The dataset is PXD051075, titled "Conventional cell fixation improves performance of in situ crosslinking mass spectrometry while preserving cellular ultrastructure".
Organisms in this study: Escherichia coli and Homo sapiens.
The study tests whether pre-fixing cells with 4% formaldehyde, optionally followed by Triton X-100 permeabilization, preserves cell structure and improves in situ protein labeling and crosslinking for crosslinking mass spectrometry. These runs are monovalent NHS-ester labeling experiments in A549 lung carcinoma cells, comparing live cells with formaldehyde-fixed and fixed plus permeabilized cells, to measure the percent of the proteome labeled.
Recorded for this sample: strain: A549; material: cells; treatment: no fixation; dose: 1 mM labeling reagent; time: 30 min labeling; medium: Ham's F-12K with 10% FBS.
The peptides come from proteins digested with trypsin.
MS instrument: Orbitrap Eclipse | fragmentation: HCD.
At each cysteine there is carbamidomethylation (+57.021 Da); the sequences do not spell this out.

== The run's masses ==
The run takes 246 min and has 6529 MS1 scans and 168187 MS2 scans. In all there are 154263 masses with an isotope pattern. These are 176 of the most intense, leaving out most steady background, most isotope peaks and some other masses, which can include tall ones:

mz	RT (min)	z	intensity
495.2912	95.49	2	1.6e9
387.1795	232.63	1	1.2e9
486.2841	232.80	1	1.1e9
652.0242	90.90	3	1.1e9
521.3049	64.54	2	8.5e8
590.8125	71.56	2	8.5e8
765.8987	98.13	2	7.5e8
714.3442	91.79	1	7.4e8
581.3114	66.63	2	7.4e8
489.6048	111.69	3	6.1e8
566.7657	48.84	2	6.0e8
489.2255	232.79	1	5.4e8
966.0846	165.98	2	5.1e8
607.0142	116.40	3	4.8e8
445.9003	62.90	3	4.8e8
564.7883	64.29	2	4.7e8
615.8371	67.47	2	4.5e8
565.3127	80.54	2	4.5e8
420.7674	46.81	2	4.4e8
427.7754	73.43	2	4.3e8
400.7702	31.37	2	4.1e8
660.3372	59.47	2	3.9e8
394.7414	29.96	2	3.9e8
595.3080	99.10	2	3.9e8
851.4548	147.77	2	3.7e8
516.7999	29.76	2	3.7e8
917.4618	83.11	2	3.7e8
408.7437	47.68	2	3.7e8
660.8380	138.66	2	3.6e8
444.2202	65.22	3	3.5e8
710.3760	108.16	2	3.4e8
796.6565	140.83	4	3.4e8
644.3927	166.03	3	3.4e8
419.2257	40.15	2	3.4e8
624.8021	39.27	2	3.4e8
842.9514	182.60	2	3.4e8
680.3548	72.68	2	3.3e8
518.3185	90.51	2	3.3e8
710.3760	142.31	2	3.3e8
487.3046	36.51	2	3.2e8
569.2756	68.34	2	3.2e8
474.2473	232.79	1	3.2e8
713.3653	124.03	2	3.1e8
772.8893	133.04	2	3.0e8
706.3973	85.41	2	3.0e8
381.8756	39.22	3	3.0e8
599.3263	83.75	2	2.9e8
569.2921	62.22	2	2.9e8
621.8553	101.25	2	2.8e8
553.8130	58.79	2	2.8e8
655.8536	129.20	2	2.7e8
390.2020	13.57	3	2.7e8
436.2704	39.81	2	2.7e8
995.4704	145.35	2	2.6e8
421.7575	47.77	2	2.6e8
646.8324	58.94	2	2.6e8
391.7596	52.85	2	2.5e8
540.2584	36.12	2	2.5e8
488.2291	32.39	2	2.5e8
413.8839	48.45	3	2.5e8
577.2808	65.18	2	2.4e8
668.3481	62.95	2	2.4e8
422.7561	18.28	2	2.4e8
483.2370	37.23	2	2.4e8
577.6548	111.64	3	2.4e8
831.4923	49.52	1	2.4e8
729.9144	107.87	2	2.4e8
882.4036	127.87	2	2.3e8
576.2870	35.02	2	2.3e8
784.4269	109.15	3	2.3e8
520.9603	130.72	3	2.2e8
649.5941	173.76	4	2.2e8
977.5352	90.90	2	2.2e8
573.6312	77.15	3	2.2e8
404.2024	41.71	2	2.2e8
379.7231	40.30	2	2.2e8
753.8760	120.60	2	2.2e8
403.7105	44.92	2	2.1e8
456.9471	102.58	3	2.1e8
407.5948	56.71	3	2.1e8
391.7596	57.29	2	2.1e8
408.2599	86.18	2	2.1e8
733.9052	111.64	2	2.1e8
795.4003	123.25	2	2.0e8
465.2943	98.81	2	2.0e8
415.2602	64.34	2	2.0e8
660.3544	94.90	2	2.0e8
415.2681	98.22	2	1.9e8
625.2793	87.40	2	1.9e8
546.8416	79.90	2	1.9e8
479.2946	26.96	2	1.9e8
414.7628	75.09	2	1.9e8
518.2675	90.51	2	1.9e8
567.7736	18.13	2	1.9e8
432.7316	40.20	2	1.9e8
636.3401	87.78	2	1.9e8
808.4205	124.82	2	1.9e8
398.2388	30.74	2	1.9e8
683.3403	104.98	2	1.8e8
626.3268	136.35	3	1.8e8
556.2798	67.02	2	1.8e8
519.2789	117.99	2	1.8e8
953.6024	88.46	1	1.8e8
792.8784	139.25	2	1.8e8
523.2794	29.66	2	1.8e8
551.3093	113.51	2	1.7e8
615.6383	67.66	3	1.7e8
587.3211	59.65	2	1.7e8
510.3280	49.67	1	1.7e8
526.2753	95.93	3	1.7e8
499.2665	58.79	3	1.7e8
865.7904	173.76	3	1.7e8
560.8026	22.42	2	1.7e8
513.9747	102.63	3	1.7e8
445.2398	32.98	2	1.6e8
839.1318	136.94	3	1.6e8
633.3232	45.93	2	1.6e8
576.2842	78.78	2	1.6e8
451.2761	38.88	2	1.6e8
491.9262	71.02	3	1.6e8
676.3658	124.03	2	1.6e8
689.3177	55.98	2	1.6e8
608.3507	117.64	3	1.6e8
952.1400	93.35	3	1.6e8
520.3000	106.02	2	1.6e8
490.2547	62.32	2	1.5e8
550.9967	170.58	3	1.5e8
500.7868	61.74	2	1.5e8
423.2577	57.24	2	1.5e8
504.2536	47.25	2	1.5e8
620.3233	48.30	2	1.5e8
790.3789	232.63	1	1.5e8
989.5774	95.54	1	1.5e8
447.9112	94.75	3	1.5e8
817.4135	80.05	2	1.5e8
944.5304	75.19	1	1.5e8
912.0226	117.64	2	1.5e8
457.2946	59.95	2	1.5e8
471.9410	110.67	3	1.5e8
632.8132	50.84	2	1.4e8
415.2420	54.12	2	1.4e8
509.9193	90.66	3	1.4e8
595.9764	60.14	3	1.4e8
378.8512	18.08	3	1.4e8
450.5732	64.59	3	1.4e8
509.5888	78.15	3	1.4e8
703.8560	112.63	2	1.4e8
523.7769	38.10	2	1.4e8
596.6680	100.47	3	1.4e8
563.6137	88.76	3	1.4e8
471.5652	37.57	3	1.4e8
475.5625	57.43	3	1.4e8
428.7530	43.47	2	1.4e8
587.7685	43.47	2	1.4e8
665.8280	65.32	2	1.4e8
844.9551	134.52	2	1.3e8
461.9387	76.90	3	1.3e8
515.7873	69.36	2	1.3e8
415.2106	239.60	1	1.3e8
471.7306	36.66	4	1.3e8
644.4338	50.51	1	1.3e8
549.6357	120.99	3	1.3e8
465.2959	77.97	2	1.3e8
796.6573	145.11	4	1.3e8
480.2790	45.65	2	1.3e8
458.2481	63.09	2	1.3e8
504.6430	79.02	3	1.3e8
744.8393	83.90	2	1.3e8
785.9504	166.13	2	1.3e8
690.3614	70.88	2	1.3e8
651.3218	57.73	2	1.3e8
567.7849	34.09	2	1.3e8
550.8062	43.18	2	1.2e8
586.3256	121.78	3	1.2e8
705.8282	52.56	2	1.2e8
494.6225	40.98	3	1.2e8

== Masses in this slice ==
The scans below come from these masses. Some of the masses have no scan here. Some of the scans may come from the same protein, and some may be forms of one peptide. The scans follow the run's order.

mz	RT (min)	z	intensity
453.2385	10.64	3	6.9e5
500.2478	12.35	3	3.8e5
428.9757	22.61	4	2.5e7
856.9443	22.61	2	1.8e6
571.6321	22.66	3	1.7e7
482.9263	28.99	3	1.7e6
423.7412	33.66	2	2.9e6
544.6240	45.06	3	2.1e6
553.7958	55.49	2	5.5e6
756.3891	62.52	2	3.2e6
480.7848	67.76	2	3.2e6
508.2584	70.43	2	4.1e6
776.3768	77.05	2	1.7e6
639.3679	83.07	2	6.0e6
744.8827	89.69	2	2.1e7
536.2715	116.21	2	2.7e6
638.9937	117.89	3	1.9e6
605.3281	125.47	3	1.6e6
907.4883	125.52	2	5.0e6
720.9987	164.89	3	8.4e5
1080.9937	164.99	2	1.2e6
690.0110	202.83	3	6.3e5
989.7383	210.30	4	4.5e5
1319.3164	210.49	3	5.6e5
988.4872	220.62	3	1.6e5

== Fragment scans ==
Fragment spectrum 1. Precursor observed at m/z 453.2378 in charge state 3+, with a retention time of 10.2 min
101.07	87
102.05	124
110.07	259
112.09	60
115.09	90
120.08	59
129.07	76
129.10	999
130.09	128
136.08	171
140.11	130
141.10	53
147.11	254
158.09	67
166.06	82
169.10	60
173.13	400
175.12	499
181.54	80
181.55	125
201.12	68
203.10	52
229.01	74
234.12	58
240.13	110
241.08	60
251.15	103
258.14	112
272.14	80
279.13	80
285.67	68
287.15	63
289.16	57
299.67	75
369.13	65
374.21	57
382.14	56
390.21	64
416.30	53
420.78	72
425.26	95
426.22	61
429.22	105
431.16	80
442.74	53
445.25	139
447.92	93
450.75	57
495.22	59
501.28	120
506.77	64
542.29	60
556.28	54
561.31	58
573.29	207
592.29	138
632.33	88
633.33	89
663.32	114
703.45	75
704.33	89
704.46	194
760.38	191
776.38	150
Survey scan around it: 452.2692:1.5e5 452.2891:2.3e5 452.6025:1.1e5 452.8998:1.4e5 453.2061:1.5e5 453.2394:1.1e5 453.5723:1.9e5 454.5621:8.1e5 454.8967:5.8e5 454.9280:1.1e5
Best match: RSEKPPAGSICR, fairly confident
Source protein: Ribosomal RNA processing protein 1 homolog A (RRP1, P56182)
Ion assignments: {"175.12": "y1", "592.29": "y5", "663.32": "y6", "760.38": "y7", "429.22": "y8(2+)", "501.28": "b4", "299.67": "b5(2+)", "158.09": "y1-17", "102.05": "immonium E", "112.09": "immonium R-17"}

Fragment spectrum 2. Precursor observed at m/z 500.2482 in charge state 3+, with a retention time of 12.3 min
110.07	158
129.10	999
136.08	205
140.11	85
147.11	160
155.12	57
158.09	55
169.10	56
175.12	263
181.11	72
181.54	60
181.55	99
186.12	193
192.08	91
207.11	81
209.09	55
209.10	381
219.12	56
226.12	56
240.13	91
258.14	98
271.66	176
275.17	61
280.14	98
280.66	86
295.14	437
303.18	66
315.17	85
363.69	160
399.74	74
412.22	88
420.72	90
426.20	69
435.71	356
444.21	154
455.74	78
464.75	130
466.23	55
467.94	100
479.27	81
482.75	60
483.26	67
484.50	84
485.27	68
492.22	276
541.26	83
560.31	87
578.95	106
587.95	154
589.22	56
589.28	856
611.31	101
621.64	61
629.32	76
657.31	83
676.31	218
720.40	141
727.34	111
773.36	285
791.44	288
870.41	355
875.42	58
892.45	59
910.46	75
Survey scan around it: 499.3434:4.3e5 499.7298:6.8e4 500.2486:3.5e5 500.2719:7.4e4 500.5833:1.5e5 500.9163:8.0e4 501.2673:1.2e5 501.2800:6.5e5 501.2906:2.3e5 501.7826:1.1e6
Best match: GKGEKEPPSPGMER, confident
Source protein: Ribosomal RNA processing protein 1 homolog A (RRP1, P56182)
Ion assignments: {"175.12": "y1", "492.22": "y4", "589.28": "y5", "295.14": "y5(2+)", "676.31": "y6", "773.36": "y7", "870.41": "y8", "435.71": "y8(2+)", "657.31": "y12(2+)", "186.12": "b2", "629.32": "b6", "315.17": "b6(2+)", "363.69": "b7(2+)", "412.22": "b8(2+)", "910.46": "b9", "455.74": "b9(2+)", "158.09": "y1-17", "169.10": "b2-17", "226.12": "b3-17", "483.26": "b5-17", "611.31": "b6-18", "892.45": "b9-18", "240.13": "internal EK-18", "258.14": "internal EK", "444.21": "internal GEKE"}

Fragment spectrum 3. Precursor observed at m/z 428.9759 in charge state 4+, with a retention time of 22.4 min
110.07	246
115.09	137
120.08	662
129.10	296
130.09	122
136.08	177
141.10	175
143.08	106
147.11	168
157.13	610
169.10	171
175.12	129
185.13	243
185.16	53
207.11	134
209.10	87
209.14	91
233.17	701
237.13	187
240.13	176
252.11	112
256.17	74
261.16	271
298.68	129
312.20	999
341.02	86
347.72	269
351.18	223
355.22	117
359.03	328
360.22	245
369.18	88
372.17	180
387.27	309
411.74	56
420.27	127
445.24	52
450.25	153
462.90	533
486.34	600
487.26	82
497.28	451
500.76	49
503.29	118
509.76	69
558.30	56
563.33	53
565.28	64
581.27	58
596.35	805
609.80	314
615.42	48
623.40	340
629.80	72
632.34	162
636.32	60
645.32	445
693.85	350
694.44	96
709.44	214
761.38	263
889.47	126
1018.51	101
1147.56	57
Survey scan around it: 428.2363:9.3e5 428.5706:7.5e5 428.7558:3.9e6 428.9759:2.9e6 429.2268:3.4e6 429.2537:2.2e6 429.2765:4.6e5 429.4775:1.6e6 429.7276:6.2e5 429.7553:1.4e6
Best match: ALAAPAAEEKEEAREK, confident
Source protein: Large neutral amino acids transporter small subunit 1 (SLC7A5, Q01650)
Ion assignments: {"147.11": "y1", "503.29": "y4", "632.34": "y5", "761.38": "y6", "889.47": "y7", "445.24": "y7(2+)", "1018.51": "y8", "509.76": "y8(2+)", "1147.56": "y9", "609.80": "y10(2+)", "645.32": "y11(2+)", "693.85": "y12(2+)", "462.90": "y12(3+)", "185.13": "b2", "256.17": "b3", "129.10": "y1-18", "130.09": "y1-17", "500.76": "y8-18(2+)", "565.28": "y9-18(2+)", "636.32": "y11-18(2+)", "157.13": "a2", "240.13": "internal AAP", "369.18": "internal PAAE"}
Likely also present: YAHVVLR, 2+, precursor 429.25. Ions: y1 175.12, b3 372.17, y3 387.27, y4 486.34, y5 623.40, y6 694.44

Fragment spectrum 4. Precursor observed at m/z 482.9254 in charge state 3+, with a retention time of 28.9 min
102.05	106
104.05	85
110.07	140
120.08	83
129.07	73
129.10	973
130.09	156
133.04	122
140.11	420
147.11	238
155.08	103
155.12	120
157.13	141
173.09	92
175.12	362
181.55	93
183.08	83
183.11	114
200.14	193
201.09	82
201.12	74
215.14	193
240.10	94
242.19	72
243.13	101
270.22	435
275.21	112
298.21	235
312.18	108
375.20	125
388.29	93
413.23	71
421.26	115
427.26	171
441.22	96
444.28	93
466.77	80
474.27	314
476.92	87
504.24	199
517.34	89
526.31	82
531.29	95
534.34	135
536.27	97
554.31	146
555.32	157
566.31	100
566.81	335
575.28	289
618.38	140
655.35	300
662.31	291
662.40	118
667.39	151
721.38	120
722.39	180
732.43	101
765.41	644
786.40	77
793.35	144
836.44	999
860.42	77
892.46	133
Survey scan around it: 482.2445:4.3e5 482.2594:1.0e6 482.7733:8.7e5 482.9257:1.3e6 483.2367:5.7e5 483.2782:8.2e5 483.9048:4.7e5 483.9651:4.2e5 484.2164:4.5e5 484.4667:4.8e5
Best match: K(prop)LEQCNTELKK, fairly confident
Source protein: Structural maintenance of chromosomes protein 3 (SMC3, Q9UQE7)
Ion assignments: {"147.11": "y1", "275.21": "y2", "388.29": "y3", "517.34": "y4", "618.38": "y5", "732.43": "y6", "892.46": "y7", "575.28": "y9(2+)", "298.21": "b2", "427.26": "b3", "555.32": "b4", "129.10": "y1-18", "130.09": "y1-17", "157.13": "a1", "270.22": "a2", "476.92": "prec-18(3+)", "102.05": "immonium E", "133.04": "immonium C(cam)"}

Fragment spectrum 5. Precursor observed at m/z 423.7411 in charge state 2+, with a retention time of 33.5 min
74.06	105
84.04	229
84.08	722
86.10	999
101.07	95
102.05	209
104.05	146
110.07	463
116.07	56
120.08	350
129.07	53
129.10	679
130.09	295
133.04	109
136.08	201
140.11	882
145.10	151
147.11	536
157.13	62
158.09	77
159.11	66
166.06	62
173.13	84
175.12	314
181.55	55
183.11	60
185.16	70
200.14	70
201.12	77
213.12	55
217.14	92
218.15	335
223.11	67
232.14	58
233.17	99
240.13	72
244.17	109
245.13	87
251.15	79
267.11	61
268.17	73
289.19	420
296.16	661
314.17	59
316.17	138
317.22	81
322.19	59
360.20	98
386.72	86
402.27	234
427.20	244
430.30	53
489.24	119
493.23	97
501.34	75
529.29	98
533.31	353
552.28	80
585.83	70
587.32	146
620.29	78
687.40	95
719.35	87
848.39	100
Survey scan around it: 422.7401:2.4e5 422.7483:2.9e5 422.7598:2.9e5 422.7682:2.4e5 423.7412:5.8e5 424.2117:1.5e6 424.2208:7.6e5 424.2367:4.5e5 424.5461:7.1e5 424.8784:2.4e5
Best match: EK(prop)MLAAK, fairly confident
Source protein: Large neutral amino acids transporter small subunit 1 (SLC7A5, Q01650)
Ion assignments: {"147.11": "y1", "218.15": "y2", "289.19": "y3", "402.27": "y4", "533.31": "y5", "314.17": "b2", "129.10": "y1-18", "130.09": "y1-17", "200.14": "y2-18", "201.12": "y2-17", "296.16": "b2-18", "427.20": "b3-18", "102.05": "a1", "316.17": "internal MLA", "84.04": "immonium E-18", "84.08": "immonium K-17", "86.10": "immonium L/I", "104.05": "immonium M"}

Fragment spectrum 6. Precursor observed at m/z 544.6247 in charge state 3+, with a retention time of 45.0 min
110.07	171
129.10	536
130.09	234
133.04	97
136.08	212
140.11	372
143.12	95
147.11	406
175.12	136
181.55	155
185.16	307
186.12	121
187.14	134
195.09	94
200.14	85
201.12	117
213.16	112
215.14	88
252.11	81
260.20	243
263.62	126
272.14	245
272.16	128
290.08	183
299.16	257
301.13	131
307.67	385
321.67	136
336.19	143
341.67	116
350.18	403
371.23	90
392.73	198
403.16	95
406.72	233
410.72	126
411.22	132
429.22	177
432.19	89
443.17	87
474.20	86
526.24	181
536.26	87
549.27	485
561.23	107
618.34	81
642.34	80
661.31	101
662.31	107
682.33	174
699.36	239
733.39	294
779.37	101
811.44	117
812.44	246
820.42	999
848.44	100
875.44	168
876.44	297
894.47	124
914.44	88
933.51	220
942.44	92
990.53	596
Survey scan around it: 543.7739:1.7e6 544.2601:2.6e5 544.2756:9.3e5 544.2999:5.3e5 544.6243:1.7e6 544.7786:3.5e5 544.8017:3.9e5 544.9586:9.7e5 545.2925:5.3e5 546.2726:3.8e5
Best match: KYHNVGLSK(prop)CEIK, fairly confident
Source protein: Heterogeneous nuclear ribonucleoprotein D0 (HNRNPD, Q14103)
Ion assignments: {"147.11": "y1", "260.20": "y2", "549.27": "y4", "733.39": "y5", "820.42": "y6", "410.72": "y6(2+)", "933.51": "y7", "990.53": "y8", "429.22": "b3", "272.14": "b4(2+)", "642.34": "b5", "321.67": "b5(2+)", "699.36": "b6", "350.18": "b6(2+)", "812.44": "b7", "406.72": "b7(2+)", "129.10": "y1-18", "130.09": "y1-17", "371.23": "y3-18", "411.22": "b3-18", "526.24": "b4-17", "263.62": "b4-17(2+)", "682.33": "b6-17", "341.67": "b6-17(2+)", "201.12": "internal LS", "252.11": "internal HN", "272.16": "internal SK(prop)", "290.08": "internal CE", "301.13": "internal YH", "403.16": "internal CEI", "432.19": "internal SK(prop)C", "474.20": "internal K(prop)CE", "561.23": "internal SK(prop)CE", "110.07": "immonium H", "133.04": "immonium C(cam)", "136.08": "immonium Y"}

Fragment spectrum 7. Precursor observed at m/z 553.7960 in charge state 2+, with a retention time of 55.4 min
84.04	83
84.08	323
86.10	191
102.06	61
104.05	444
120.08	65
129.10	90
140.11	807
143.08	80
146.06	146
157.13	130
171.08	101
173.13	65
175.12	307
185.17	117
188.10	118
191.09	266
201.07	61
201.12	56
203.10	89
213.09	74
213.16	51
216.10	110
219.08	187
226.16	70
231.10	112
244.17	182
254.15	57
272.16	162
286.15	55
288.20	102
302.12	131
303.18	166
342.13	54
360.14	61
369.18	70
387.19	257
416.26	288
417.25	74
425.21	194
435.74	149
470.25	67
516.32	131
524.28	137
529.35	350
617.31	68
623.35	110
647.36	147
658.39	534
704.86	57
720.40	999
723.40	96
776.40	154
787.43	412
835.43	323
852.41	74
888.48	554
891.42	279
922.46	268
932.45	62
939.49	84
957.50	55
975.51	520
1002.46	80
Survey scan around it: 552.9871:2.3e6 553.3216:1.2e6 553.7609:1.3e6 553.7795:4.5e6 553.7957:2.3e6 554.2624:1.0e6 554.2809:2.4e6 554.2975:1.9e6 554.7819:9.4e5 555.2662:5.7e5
Best match: SGEIFGIDLR, leaning
Source protein: DDB1- and CUL4-associated factor 4-like protein 2 (DCAF4L2, Q8NA75), if the peptide is right
Ion assignments: {"175.12": "y1", "288.20": "y2", "516.32": "y4", "720.40": "y6", "417.25": "y7(2+)", "387.19": "b4", "369.18": "b4-18", "84.04": "immonium E-18", "86.10": "immonium L/I", "102.06": "immonium E", "120.08": "immonium F"}
Likely also present: MSTEEIIQR, 2+, precursor 553.78. Ions: b2 219.08, y2 303.18, y3 416.26, y4 529.35, y5 658.39, y6 787.43, y7 888.48, y8 975.51

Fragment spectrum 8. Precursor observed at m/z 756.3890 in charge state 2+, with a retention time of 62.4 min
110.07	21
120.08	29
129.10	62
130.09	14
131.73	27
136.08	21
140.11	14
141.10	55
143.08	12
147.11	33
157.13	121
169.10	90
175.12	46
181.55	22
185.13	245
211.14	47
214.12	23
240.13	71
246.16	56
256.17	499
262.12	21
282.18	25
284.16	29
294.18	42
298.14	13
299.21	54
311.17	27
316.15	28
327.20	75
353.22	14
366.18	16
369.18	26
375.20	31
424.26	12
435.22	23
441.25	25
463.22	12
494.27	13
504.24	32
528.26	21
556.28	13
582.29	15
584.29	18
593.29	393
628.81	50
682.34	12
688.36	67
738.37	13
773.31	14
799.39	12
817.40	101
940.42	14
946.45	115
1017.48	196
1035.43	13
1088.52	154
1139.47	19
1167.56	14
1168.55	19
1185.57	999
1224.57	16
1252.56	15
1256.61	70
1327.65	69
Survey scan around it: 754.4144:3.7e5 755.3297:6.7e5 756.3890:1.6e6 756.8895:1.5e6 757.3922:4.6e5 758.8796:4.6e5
Relative to scan 3, this peptide measures about 201.11 Da lighter. Recurring here: scan 3's b2 and b3. Shifted by that mass, divided by the ion's charge: scan 3's y7 to 688.36 (y5 here), y8 to 817.40 (y6 here), y9 to 946.45 (y7 here), y12(2+) to 593.29 (y10(2+) here).
Best match: ALAAPAAEEK(prop)EEAR, fairly confident
Source protein: Large neutral amino acids transporter small subunit 1 (SLC7A5, Q01650)
Ion assignments: {"175.12": "y1", "246.16": "y2", "375.20": "y3", "504.24": "y4", "688.36": "y5", "817.40": "y6", "946.45": "y7", "1017.48": "y8", "1088.52": "y9", "1185.57": "y10", "593.29": "y10(2+)", "1256.61": "y11", "628.81": "y11(2+)", "1327.65": "y12", "185.13": "b2", "256.17": "b3", "327.20": "b4", "424.26": "b5", "799.39": "y6-18", "1167.56": "y10-18", "1168.55": "y10-17", "584.29": "y10-18(2+)", "157.13": "a2", "299.21": "a4", "141.10": "internal AP-28", "143.08": "internal AA", "169.10": "internal AP", "240.13": "internal AAP", "311.17": "internal AAPA", "353.22": "internal LAAP", "369.18": "internal PAAE", "682.34": "internal PAAEEK(prop)"}

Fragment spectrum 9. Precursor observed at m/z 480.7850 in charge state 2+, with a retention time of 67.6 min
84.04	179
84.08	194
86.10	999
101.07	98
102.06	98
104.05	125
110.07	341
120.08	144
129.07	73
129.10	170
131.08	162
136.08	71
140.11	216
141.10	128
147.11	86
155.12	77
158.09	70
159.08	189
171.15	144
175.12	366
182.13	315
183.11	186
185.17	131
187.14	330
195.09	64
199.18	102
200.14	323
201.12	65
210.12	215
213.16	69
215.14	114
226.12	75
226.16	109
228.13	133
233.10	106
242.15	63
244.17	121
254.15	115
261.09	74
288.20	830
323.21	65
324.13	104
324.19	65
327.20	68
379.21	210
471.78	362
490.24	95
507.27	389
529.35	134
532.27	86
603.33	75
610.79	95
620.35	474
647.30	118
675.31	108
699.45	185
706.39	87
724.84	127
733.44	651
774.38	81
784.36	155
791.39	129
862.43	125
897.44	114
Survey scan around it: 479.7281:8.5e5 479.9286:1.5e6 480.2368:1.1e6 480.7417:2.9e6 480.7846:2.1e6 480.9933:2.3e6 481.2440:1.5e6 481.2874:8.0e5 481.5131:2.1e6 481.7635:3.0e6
Best match: QVIIQGFR, confident
Source protein: Structural maintenance of chromosomes protein 3 (SMC3, Q9UQE7)
Ion assignments: {"175.12": "y1", "379.21": "y3", "507.27": "y4", "620.35": "y5", "733.44": "y6", "228.13": "b2", "158.09": "y1-17", "490.24": "y4-17", "603.33": "y5-17", "210.12": "b2-18", "323.21": "b3-18", "324.19": "b3-17", "101.07": "a1", "200.14": "a2", "471.78": "prec-18(2+)", "185.17": "internal VI-28", "213.16": "internal VI", "242.15": "internal IQ", "84.04": "immonium Q-17", "86.10": "immonium L/I", "120.08": "immonium F"}
Likely also present: TGTIVVEGHELHDEDIR, 4+, precursor 480.74. Ions: b2 159.08, y2 288.20, y4 532.27, y5 647.30, y6 784.36, y7 897.44

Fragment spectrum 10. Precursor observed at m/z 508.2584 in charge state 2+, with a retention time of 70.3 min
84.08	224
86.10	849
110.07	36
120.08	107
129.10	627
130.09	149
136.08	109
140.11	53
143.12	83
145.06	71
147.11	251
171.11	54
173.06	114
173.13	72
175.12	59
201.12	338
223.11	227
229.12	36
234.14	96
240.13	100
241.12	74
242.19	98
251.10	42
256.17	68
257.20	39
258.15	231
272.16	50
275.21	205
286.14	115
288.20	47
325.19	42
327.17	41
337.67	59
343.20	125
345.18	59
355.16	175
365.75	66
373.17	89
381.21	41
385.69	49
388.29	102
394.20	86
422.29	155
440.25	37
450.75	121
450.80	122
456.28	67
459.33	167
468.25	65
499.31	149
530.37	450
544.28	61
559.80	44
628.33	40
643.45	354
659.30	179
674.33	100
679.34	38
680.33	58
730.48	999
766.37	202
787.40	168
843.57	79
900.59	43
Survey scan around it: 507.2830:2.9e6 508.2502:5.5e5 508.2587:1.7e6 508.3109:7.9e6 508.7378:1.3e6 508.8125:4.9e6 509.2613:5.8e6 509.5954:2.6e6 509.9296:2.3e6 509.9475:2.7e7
Best match: DLKDYFSK, confident
Source protein: Heterogeneous nuclear ribonucleoprotein D0 (HNRNPD, Q14103)
Ion assignments: {"147.11": "y1", "234.14": "y2", "381.21": "y3", "544.28": "y4", "659.30": "y5", "787.40": "y6", "394.20": "y6(2+)", "450.75": "y7(2+)", "229.12": "b2", "129.10": "y1-18", "130.09": "y1-17", "385.69": "y6-17(2+)", "201.12": "a2", "84.08": "immonium K-17", "86.10": "immonium L/I", "120.08": "immonium F", "136.08": "immonium Y"}

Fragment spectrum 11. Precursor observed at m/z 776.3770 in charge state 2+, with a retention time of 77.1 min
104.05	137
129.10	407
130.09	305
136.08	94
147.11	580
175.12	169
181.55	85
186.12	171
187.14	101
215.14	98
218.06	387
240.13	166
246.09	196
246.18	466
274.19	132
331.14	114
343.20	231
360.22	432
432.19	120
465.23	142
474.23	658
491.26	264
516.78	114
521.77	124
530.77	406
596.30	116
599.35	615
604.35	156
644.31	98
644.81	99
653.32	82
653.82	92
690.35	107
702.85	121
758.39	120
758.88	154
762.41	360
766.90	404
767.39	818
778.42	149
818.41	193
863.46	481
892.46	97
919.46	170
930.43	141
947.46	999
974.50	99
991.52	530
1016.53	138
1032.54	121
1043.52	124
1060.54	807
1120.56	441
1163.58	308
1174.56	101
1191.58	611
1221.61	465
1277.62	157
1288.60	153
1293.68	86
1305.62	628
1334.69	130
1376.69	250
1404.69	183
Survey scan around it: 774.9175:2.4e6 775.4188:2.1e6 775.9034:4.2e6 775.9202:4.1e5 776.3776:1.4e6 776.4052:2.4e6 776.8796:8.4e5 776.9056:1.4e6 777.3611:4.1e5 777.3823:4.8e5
Best match: GCLTEQTYPEVVR, confident
Source protein: Serine/threonine-protein phosphatase 2A 56 kDa regulatory subunit epsilon isoform (PPP2R5E, Q16537)
Ion assignments: {"175.12": "y1", "274.19": "y2", "599.35": "y5", "762.41": "y6", "863.46": "y7", "991.52": "y8", "1120.56": "y9", "1221.61": "y10", "1334.69": "y11", "218.06": "b2", "331.14": "b3", "432.19": "b4", "974.50": "y8-17", "136.08": "immonium Y"}
Likely also present: QLREYQELMNVK, 2+, precursor 775.90. Ions: y1 147.11, y2 246.18, y3 360.22, y4 491.26, y5 604.35, b5 690.35, b6 818.41, b7 947.46, b8 1060.54, b9 1191.58, b10 1305.62, b11 1404.69

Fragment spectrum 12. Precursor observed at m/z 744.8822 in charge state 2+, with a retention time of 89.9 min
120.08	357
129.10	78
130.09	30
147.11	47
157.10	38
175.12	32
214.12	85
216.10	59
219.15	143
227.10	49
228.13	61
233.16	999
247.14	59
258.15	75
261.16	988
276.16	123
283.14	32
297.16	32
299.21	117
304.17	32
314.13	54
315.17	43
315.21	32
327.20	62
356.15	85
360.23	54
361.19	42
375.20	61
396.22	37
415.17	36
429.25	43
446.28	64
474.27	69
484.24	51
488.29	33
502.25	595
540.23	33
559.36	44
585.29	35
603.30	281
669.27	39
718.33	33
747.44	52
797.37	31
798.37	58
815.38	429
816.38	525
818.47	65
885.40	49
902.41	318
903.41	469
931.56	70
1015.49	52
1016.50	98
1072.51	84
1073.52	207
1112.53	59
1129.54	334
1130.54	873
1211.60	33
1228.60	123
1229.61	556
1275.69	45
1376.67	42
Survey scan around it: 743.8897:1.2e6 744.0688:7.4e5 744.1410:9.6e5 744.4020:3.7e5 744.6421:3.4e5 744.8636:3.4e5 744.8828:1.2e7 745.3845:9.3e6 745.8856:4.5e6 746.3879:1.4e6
Best match: IFVGGLSPDTPEEK, confident
Source protein: Heterogeneous nuclear ribonucleoprotein D0 (HNRNPD, Q14103)
Ion assignments: {"147.11": "y1", "276.16": "y2", "502.25": "y4", "603.30": "y5", "718.33": "y6", "815.38": "y7", "902.41": "y8", "1015.49": "y9", "1072.51": "y10", "1129.54": "y11", "1228.60": "y12", "261.16": "b2", "360.23": "b3", "474.27": "b5", "129.10": "y1-18", "130.09": "y1-17", "258.15": "y2-18", "484.24": "y4-18", "585.29": "y5-18", "797.37": "y7-18", "233.16": "a2", "446.28": "a5", "157.10": "internal VG", "214.12": "internal VGG", "219.15": "internal FV-28", "227.10": "internal PE", "228.13": "internal GGL", "247.14": "internal FV", "304.17": "internal FVG", "314.13": "internal PDT", "315.17": "internal GGLS", "327.20": "internal VGGL", "356.15": "internal PEE", "361.19": "internal FVGG", "540.23": "internal PDTPE", "669.27": "internal PDTPEE", "120.08": "immonium F"}

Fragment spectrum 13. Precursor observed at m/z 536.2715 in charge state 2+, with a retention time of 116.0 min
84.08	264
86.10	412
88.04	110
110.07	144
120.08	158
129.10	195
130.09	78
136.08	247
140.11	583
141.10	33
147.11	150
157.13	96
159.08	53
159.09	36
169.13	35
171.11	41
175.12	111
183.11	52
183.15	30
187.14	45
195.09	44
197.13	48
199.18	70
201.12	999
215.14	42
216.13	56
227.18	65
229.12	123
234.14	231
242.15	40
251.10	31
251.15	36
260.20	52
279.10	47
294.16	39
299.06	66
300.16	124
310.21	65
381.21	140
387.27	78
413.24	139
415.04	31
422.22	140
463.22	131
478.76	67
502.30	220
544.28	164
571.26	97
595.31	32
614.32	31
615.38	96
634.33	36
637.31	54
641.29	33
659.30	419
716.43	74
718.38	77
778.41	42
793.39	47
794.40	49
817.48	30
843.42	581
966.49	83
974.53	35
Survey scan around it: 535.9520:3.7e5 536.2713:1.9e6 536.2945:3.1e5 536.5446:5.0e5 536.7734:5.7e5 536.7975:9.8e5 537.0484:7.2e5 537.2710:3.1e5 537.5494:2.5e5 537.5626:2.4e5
Compared with scan 10, this peptide measures about 56.03 Da heavier. Recurring here: scan 10's b2, y1, y2, y3, y4 and y5. Moved by the same mass, divided by the ion's charge: that scan's y6 to 843.42, y6(2+) to 422.22, y7(2+) to 478.76.
Best match: DLK(prop)DYFSK, fairly confident
Source protein: Heterogeneous nuclear ribonucleoprotein D0 (HNRNPD, Q14103)
Ion assignments: {"147.11": "y1", "234.14": "y2", "381.21": "y3", "544.28": "y4", "659.30": "y5", "843.42": "y6", "422.22": "y6(2+)", "478.76": "y7(2+)", "229.12": "b2", "413.24": "b3", "463.22": "b7(2+)", "129.10": "y1-18", "130.09": "y1-17", "216.13": "y2-18", "641.29": "y5-18", "88.04": "a1", "201.12": "a2", "251.10": "internal DY-28", "279.10": "internal DY", "300.16": "internal K(prop)D", "84.08": "immonium K-17", "86.10": "immonium L/I", "120.08": "immonium F", "136.08": "immonium Y"}

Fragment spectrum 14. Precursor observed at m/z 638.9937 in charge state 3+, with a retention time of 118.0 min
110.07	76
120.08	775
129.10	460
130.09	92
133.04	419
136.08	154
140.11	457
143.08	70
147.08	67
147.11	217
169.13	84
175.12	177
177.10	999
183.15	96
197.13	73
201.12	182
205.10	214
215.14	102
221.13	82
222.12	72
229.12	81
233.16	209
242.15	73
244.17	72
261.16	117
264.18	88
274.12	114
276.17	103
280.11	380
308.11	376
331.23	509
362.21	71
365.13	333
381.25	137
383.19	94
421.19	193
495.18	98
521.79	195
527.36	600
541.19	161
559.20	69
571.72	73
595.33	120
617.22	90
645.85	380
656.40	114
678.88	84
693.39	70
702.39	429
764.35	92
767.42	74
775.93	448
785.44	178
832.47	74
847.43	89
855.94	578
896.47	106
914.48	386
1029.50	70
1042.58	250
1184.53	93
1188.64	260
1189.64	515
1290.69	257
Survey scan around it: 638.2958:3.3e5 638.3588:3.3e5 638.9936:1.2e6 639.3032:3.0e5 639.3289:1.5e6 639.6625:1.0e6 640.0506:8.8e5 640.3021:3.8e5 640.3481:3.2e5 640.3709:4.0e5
Best match: GFCFITFKEEEPVK(prop)K, fairly confident
Source protein: Heterogeneous nuclear ribonucleoprotein D0 (HNRNPD, Q14103)
Ion assignments: {"147.11": "y1", "331.23": "y2", "527.36": "y4", "264.18": "y4(2+)", "656.40": "y5", "785.44": "y6", "914.48": "y7", "1042.58": "y8", "521.79": "y8(2+)", "1189.64": "y9", "595.33": "y9(2+)", "1290.69": "y10", "645.85": "y10(2+)", "702.39": "y11(2+)", "775.93": "y12(2+)", "855.94": "y13(2+)", "205.10": "b2", "365.13": "b3", "129.10": "y1-18", "130.09": "y1-17", "767.42": "y6-18", "896.47": "y7-18", "693.39": "y11-18(2+)", "847.43": "y13-17(2+)", "177.10": "a2", "169.13": "internal PV-28", "197.13": "internal PV", "215.14": "internal IT", "233.16": "internal FI-28", "261.16": "internal FI", "276.17": "internal FK", "280.11": "internal FC-28", "308.11": "internal FC", "362.21": "internal FIT", "381.25": "internal PVK(prop)", "421.19": "internal CFI", "120.08": "immonium F", "133.04": "immonium C(cam)"}

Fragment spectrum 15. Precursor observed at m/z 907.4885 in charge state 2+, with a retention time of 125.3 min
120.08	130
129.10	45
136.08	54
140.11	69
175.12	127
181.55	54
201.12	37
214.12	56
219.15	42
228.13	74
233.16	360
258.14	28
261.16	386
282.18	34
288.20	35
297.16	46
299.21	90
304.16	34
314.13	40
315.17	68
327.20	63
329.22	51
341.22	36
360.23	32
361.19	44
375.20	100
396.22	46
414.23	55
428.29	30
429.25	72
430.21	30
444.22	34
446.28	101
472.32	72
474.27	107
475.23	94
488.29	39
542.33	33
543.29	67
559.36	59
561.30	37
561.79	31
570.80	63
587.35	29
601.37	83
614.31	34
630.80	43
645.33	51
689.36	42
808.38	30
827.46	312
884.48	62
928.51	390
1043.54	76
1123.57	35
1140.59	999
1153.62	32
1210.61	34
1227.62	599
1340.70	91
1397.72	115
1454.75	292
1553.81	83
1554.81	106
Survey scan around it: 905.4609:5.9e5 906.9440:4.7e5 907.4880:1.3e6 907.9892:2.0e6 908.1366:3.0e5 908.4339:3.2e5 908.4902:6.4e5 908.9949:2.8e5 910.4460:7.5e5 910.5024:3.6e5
Against scan 12, this peptide measures about 325.21 Da heavier. Recurring here: scan 12's b2, b3 and b5. Moved by the same mass: that scan's y1 to 472.32 (y3 here), y2 to 601.37 (y4 here), y4 to 827.46 (y6 here), y5 to 928.51 (y7 here), y6 to 1043.54 (y8 here).
Best match: IFVGGLSPDTPEEK(prop)IR, fairly confident
Source protein: Heterogeneous nuclear ribonucleoprotein D0 (HNRNPD, Q14103)
Ion assignments: {"175.12": "y1", "288.20": "y2", "472.32": "y3", "601.37": "y4", "827.46": "y6", "928.51": "y7", "1043.54": "y8", "1140.59": "y9", "570.80": "y9(2+)", "1227.62": "y10", "614.31": "y10(2+)", "1340.70": "y11", "1397.72": "y12", "1454.75": "y13", "1553.81": "y14", "261.16": "b2", "360.23": "b3", "474.27": "b5", "587.35": "b6", "1123.57": "y9-17", "561.79": "y9-18(2+)", "233.16": "a2", "446.28": "a5", "559.36": "a6", "201.12": "internal LS", "214.12": "internal VGG", "228.13": "internal GGL", "258.14": "internal GLS", "304.16": "internal FVG", "314.13": "internal PDT", "315.17": "internal GGLS", "327.20": "internal VGGL", "361.19": "internal FVGG", "120.08": "immonium F", "1554.81": "y14 isotope"}

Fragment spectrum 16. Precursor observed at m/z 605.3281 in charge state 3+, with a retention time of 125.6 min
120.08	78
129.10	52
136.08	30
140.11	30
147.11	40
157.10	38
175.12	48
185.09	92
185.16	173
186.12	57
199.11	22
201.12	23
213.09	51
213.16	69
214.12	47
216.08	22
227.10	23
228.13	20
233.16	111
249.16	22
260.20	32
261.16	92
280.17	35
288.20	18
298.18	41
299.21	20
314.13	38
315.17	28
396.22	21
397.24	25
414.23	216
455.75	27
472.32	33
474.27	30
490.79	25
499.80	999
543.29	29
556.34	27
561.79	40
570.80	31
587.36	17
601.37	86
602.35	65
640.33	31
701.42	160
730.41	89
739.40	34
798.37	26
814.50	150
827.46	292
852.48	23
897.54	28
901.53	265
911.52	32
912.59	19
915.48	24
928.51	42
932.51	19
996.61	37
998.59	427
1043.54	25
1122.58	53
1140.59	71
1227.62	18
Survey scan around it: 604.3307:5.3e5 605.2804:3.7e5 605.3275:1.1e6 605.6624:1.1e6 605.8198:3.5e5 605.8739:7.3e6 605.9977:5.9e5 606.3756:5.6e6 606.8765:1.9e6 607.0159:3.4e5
Same neutral mass as scan 15, in a different charge state and at about the same time. Shared peaks include scan 15's y3, y4, y6, y7, y8, y9, y9(2+) and y10.
Best match: IFVGGLSPDTPEEK(prop)IR, fairly confident
Source protein: Heterogeneous nuclear ribonucleoprotein D0 (HNRNPD, Q14103)
Ion assignments: {"175.12": "y1", "288.20": "y2", "472.32": "y3", "601.37": "y4", "730.41": "y5", "827.46": "y6", "414.23": "y6(2+)", "928.51": "y7", "1043.54": "y8", "1140.59": "y9", "570.80": "y9(2+)", "1227.62": "y10", "261.16": "b2", "474.27": "b5", "587.36": "b6", "455.75": "y7-18(2+)", "1122.58": "y9-18", "561.79": "y9-18(2+)", "233.16": "a2", "214.12": "internal VGG", "228.13": "internal GGL", "280.17": "internal LSP-18", "298.18": "internal LSP", "314.13": "internal PDT", "315.17": "internal GGLS", "120.08": "immonium F"}

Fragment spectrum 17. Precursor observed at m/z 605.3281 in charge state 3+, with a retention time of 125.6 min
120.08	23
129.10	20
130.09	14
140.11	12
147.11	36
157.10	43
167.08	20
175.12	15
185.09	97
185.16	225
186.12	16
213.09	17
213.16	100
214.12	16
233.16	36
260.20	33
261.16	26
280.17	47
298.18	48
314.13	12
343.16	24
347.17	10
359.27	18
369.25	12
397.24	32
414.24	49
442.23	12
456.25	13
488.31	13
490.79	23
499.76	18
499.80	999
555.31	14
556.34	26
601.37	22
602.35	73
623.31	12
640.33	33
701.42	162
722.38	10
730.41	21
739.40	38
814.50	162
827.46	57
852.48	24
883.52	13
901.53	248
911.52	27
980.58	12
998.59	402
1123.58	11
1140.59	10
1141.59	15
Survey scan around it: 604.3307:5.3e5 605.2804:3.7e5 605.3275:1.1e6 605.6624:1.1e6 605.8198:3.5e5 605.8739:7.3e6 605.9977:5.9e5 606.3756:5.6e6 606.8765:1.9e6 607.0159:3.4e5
Best match: IFVGGLSPDTPEEK(prop)IR, tentative
Source protein: Heterogeneous nuclear ribonucleoprotein D0 (HNRNPD, Q14103), if the peptide is right
Ion assignments: {"175.12": "y1", "601.37": "y4", "730.41": "y5", "827.46": "y6", "414.24": "y6(2+)", "1140.59": "y9", "261.16": "b2", "456.25": "y7-17(2+)", "233.16": "a2", "120.08": "immonium F"}

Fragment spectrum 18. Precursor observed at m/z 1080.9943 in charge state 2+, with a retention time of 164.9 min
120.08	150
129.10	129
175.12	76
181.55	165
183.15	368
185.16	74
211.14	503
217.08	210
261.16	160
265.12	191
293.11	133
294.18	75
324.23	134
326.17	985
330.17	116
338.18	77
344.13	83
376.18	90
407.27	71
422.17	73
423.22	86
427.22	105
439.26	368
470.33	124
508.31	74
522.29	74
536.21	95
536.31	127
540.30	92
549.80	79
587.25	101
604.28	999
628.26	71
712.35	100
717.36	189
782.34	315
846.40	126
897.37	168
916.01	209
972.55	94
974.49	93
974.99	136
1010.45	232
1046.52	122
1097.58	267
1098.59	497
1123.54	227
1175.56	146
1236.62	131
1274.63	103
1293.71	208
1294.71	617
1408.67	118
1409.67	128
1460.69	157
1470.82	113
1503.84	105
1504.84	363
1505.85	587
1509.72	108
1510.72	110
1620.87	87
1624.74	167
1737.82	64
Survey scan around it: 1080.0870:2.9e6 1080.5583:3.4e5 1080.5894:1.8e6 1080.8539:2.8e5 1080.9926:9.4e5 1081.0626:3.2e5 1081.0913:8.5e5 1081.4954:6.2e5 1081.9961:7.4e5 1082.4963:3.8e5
Best match: EYFGGFGEVESIELPMDNK, confident
Source protein: Heterogeneous nuclear ribonucleoprotein D0 (HNRNPD, Q14103)
Ion assignments: {"261.16": "y2", "376.18": "y3", "604.28": "y5", "717.36": "y6", "846.40": "y7", "1046.52": "y9", "1175.56": "y10", "1274.63": "y11", "1460.69": "y13", "293.11": "b2", "129.10": "y1-18", "587.25": "y5-17", "422.17": "b3-18", "536.21": "b5-18", "265.12": "a2", "330.17": "internal ESI", "344.13": "internal PMD", "120.08": "immonium F"}
Likely also present: LVPLLDTGDIIIDGGNSEYR, 2+, precursor 1080.56. Ions: y1 175.12, y2 338.18, y7 782.34, y8 897.37, y9 1010.45, y10 1123.54, y11 1236.62, y13 1408.67, y14 1509.72, y15 1624.74, y16 1737.82

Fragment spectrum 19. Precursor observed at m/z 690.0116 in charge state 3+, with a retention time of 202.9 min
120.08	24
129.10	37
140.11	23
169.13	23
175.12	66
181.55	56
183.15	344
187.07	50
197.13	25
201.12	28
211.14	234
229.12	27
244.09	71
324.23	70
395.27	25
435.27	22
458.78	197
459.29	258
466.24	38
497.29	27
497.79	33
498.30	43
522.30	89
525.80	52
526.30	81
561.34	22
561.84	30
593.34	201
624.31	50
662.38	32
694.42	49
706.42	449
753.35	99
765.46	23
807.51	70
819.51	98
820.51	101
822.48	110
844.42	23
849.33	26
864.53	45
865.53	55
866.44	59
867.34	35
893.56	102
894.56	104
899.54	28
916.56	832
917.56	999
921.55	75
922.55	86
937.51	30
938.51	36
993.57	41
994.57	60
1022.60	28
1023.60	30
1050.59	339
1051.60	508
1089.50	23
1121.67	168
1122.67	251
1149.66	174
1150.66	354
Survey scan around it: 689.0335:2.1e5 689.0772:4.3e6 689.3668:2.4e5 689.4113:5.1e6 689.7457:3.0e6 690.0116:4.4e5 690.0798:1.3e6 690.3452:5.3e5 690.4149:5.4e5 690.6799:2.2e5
Best match: MVTK(prop)NDVMNLLESAGFSR, doubtful
Source protein: Structural maintenance of chromosomes protein 3 (SMC3, Q9UQE7), if the peptide is right
Ion assignments: {"175.12": "y1", "466.24": "y4", "624.31": "y6", "753.35": "y7", "866.44": "y8", "844.42": "b7", "1089.50": "b9", "120.08": "immonium F"}

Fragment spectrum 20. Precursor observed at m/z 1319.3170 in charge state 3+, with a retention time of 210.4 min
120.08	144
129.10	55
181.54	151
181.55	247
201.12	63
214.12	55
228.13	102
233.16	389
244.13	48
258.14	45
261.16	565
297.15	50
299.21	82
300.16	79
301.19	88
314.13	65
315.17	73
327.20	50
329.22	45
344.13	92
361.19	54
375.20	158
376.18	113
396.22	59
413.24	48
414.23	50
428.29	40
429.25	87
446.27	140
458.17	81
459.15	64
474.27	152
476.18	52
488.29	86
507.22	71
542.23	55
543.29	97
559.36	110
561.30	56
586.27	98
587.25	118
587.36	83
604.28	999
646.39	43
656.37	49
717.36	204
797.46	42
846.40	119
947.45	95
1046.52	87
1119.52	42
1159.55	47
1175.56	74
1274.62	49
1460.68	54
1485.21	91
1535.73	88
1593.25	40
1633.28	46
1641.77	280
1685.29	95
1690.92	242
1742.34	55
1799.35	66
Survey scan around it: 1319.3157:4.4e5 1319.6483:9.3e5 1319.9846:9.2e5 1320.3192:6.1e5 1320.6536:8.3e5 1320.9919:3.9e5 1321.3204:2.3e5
Best match: IFVGGLSPDTPEEK(prop)IREYFGGFGEVESIELPMDNK, doubtful
Source protein: Heterogeneous nuclear ribonucleoprotein D0 (HNRNPD, Q14103), if the peptide is right
Ion assignments: {"376.18": "y3", "507.22": "y4", "604.28": "y5", "717.36": "y6", "846.40": "y7", "1046.52": "y9", "1175.56": "y10", "1274.62": "y11", "1460.68": "y13", "1485.21": "y25(2+)", "1535.73": "y26(2+)", "1593.25": "y27(2+)", "1641.77": "y28(2+)", "1685.29": "y29(2+)", "261.16": "b2", "474.27": "b5", "587.36": "b6", "129.10": "y1-18", "244.13": "y2-17", "586.27": "y5-18", "587.25": "y5-17", "1633.28": "y28-17(2+)", "656.37": "b7-18", "233.16": "a2", "446.27": "a5", "559.36": "a6", "201.12": "internal LS", "214.12": "internal VGG", "228.13": "internal GGL", "258.14": "internal GLS", "314.13": "internal PDT", "315.17": "internal GGLS", "327.20": "internal VGGL", "344.13": "internal PMD", "361.19": "internal FVGG", "458.17": "internal PMDN", "120.08": "immonium F"}

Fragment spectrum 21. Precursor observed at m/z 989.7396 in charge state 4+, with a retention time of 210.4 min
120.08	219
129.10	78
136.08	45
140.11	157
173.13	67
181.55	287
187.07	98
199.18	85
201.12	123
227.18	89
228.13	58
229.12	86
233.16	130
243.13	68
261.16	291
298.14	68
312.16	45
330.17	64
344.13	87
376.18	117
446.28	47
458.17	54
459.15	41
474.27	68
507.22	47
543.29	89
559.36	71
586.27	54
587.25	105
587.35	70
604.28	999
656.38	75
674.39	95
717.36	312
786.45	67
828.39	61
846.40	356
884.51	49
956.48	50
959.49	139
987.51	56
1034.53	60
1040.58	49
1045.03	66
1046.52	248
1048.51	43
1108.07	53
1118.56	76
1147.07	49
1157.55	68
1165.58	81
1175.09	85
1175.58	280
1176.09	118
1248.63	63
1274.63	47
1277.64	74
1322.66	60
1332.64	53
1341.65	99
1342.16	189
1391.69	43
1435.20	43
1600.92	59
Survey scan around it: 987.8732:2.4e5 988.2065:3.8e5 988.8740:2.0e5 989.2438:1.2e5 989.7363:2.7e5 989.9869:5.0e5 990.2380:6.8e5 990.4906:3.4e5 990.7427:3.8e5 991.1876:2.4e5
Best match: IFVGGLSPDTPEEK(prop)IREYFGGFGEVESIELPMDNK, doubtful
Source protein: Heterogeneous nuclear ribonucleoprotein D0 (HNRNPD, Q14103), if the peptide is right
Ion assignments: {"376.18": "y3", "507.22": "y4", "604.28": "y5", "717.36": "y6", "846.40": "y7", "959.49": "y8", "1046.52": "y9", "1274.63": "y11", "261.16": "b2", "474.27": "b5", "587.35": "b6", "674.39": "b7", "987.51": "b10", "1175.09": "b21(2+)", "1248.63": "b22(2+)", "1341.65": "b24(2+)", "129.10": "y1-18", "586.27": "y5-18", "587.25": "y5-17", "828.39": "y7-18", "1157.55": "y10-18", "656.38": "b7-18", "1332.64": "b24-18(2+)", "233.16": "a2", "446.28": "a5", "559.36": "a6", "173.13": "internal LS-28", "187.07": "internal GE", "201.12": "internal LS", "228.13": "internal GGL", "229.12": "internal EV", "243.13": "internal IE", "312.16": "internal ESI-18", "330.17": "internal ESI", "344.13": "internal PMD", "458.17": "internal PMDN", "120.08": "immonium F", "136.08": "immonium Y", "1342.16": "b24(2+) isotope"}

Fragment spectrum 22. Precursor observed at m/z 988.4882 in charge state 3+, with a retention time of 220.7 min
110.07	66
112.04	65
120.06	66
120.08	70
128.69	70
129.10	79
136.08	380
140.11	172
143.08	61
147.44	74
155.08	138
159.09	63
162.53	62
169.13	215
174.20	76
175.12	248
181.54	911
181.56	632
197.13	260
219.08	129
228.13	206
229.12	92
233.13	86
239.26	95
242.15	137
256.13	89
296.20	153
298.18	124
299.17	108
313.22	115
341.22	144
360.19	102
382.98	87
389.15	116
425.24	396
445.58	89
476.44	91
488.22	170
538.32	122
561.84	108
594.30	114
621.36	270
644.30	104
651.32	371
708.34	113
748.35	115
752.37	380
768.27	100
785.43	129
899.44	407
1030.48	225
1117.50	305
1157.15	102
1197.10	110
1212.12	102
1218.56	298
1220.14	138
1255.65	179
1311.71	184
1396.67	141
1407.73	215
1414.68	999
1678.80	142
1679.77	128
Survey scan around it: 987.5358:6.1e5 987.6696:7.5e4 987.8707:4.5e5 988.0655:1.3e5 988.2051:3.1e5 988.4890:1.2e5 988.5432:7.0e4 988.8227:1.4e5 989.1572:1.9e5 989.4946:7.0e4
Best match: SMTSVLEPVLDLTYPVTSMFTGSAFNR, fairly confident
Source protein: Patatin-like phospholipase domain-containing protein 6 (PNPLA6, Q8IY17)
Ion assignments: {"175.12": "y1", "594.30": "y5", "651.32": "y6", "752.37": "y7", "899.44": "y8", "1030.48": "y9", "1117.50": "y10", "1218.56": "y11", "1414.68": "y13", "1678.80": "y15", "219.08": "b2", "748.35": "b7", "1396.67": "y13-18", "389.15": "b4-18", "488.22": "b5-18", "298.18": "internal PVT", "360.19": "internal YPV", "425.24": "internal PVLD", "538.32": "internal PVLDL", "120.08": "immonium F", "136.08": "immonium Y"}

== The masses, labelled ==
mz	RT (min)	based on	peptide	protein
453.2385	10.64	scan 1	RSEKPPAGSICR	RRP1
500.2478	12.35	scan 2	GKGEKEPPSPGMER	RRP1
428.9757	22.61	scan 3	ALAAPAAEEKEEAREK	SLC7A5
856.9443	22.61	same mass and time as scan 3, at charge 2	ALAAPAAEEKEEAREK	SLC7A5
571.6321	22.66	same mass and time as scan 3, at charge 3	ALAAPAAEEKEEAREK	SLC7A5
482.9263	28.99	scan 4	K(prop)LEQCNTELKK	SMC3
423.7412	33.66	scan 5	EK(prop)MLAAK	SLC7A5
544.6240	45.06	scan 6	KYHNVGLSK(prop)CEIK	HNRNPD
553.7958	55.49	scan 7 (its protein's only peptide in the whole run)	SGEIFGIDLR (uncertain)	DCAF4L2, if the peptide is right (rests on one peptide)
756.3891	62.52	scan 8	ALAAPAAEEK(prop)EEAR	SLC7A5
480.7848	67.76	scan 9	QVIIQGFR	SMC3
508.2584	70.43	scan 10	DLKDYFSK	HNRNPD
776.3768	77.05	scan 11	GCLTEQTYPEVVR	PPP2R5E
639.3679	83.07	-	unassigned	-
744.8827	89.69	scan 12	IFVGGLSPDTPEEK	HNRNPD
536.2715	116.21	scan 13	DLK(prop)DYFSK	HNRNPD
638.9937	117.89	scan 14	GFCFITFKEEEPVK(prop)K	HNRNPD
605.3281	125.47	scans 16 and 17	IFVGGLSPDTPEEK(prop)IR	HNRNPD
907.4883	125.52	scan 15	IFVGGLSPDTPEEK(prop)IR	HNRNPD
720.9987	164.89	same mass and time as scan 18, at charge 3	EYFGGFGEVESIELPMDNK	HNRNPD
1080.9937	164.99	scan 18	EYFGGFGEVESIELPMDNK	HNRNPD
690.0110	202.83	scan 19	MVTK(prop)NDVMNLLESAGFSR (only a guess)	SMC3, if the peptide is right
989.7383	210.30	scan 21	IFVGGLSPDTPEEK(prop)IREYFGGFGEVESIELPMDNK (only a guess)	HNRNPD, if the peptide is right
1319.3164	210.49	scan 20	IFVGGLSPDTPEEK(prop)IREYFGGFGEVESIELPMDNK (only a guess)	HNRNPD, if the peptide is right
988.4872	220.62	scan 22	SMTSVLEPVLDLTYPVTSMFTGSAFNR	PNPLA6

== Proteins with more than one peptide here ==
- Scans 1 and 2: 2 peptides of Ribosomal RNA processing protein 1 homolog A (RRP1, P56182). These scans cover residues 264-275 and 375-388 of its 461 residues.
- Scans 3, 5 and 8: 3 peptides of Large neutral amino acids transporter small subunit 1 (SLC7A5, Q01650). These scans cover residues 10-30 of its 507 residues.
- Scans 4 and 9: 2 peptides of Structural maintenance of chromosomes protein 3 (SMC3, Q9UQE7). These scans cover residues 5-12 and 968-978 of its 1217 residues. Scan 19 may belong here too.
- Scans 6, 10, 12, 13, 14, 15, 16 and 18: 6 peptides of Heterogeneous nuclear ribonucleoprotein D0 (HNRNPD, Q14103). These scans cover residues 112-119, 184-218, 224-238 and 243-255 of its 355 residues. Scans 17, 20 and 21 may belong here too.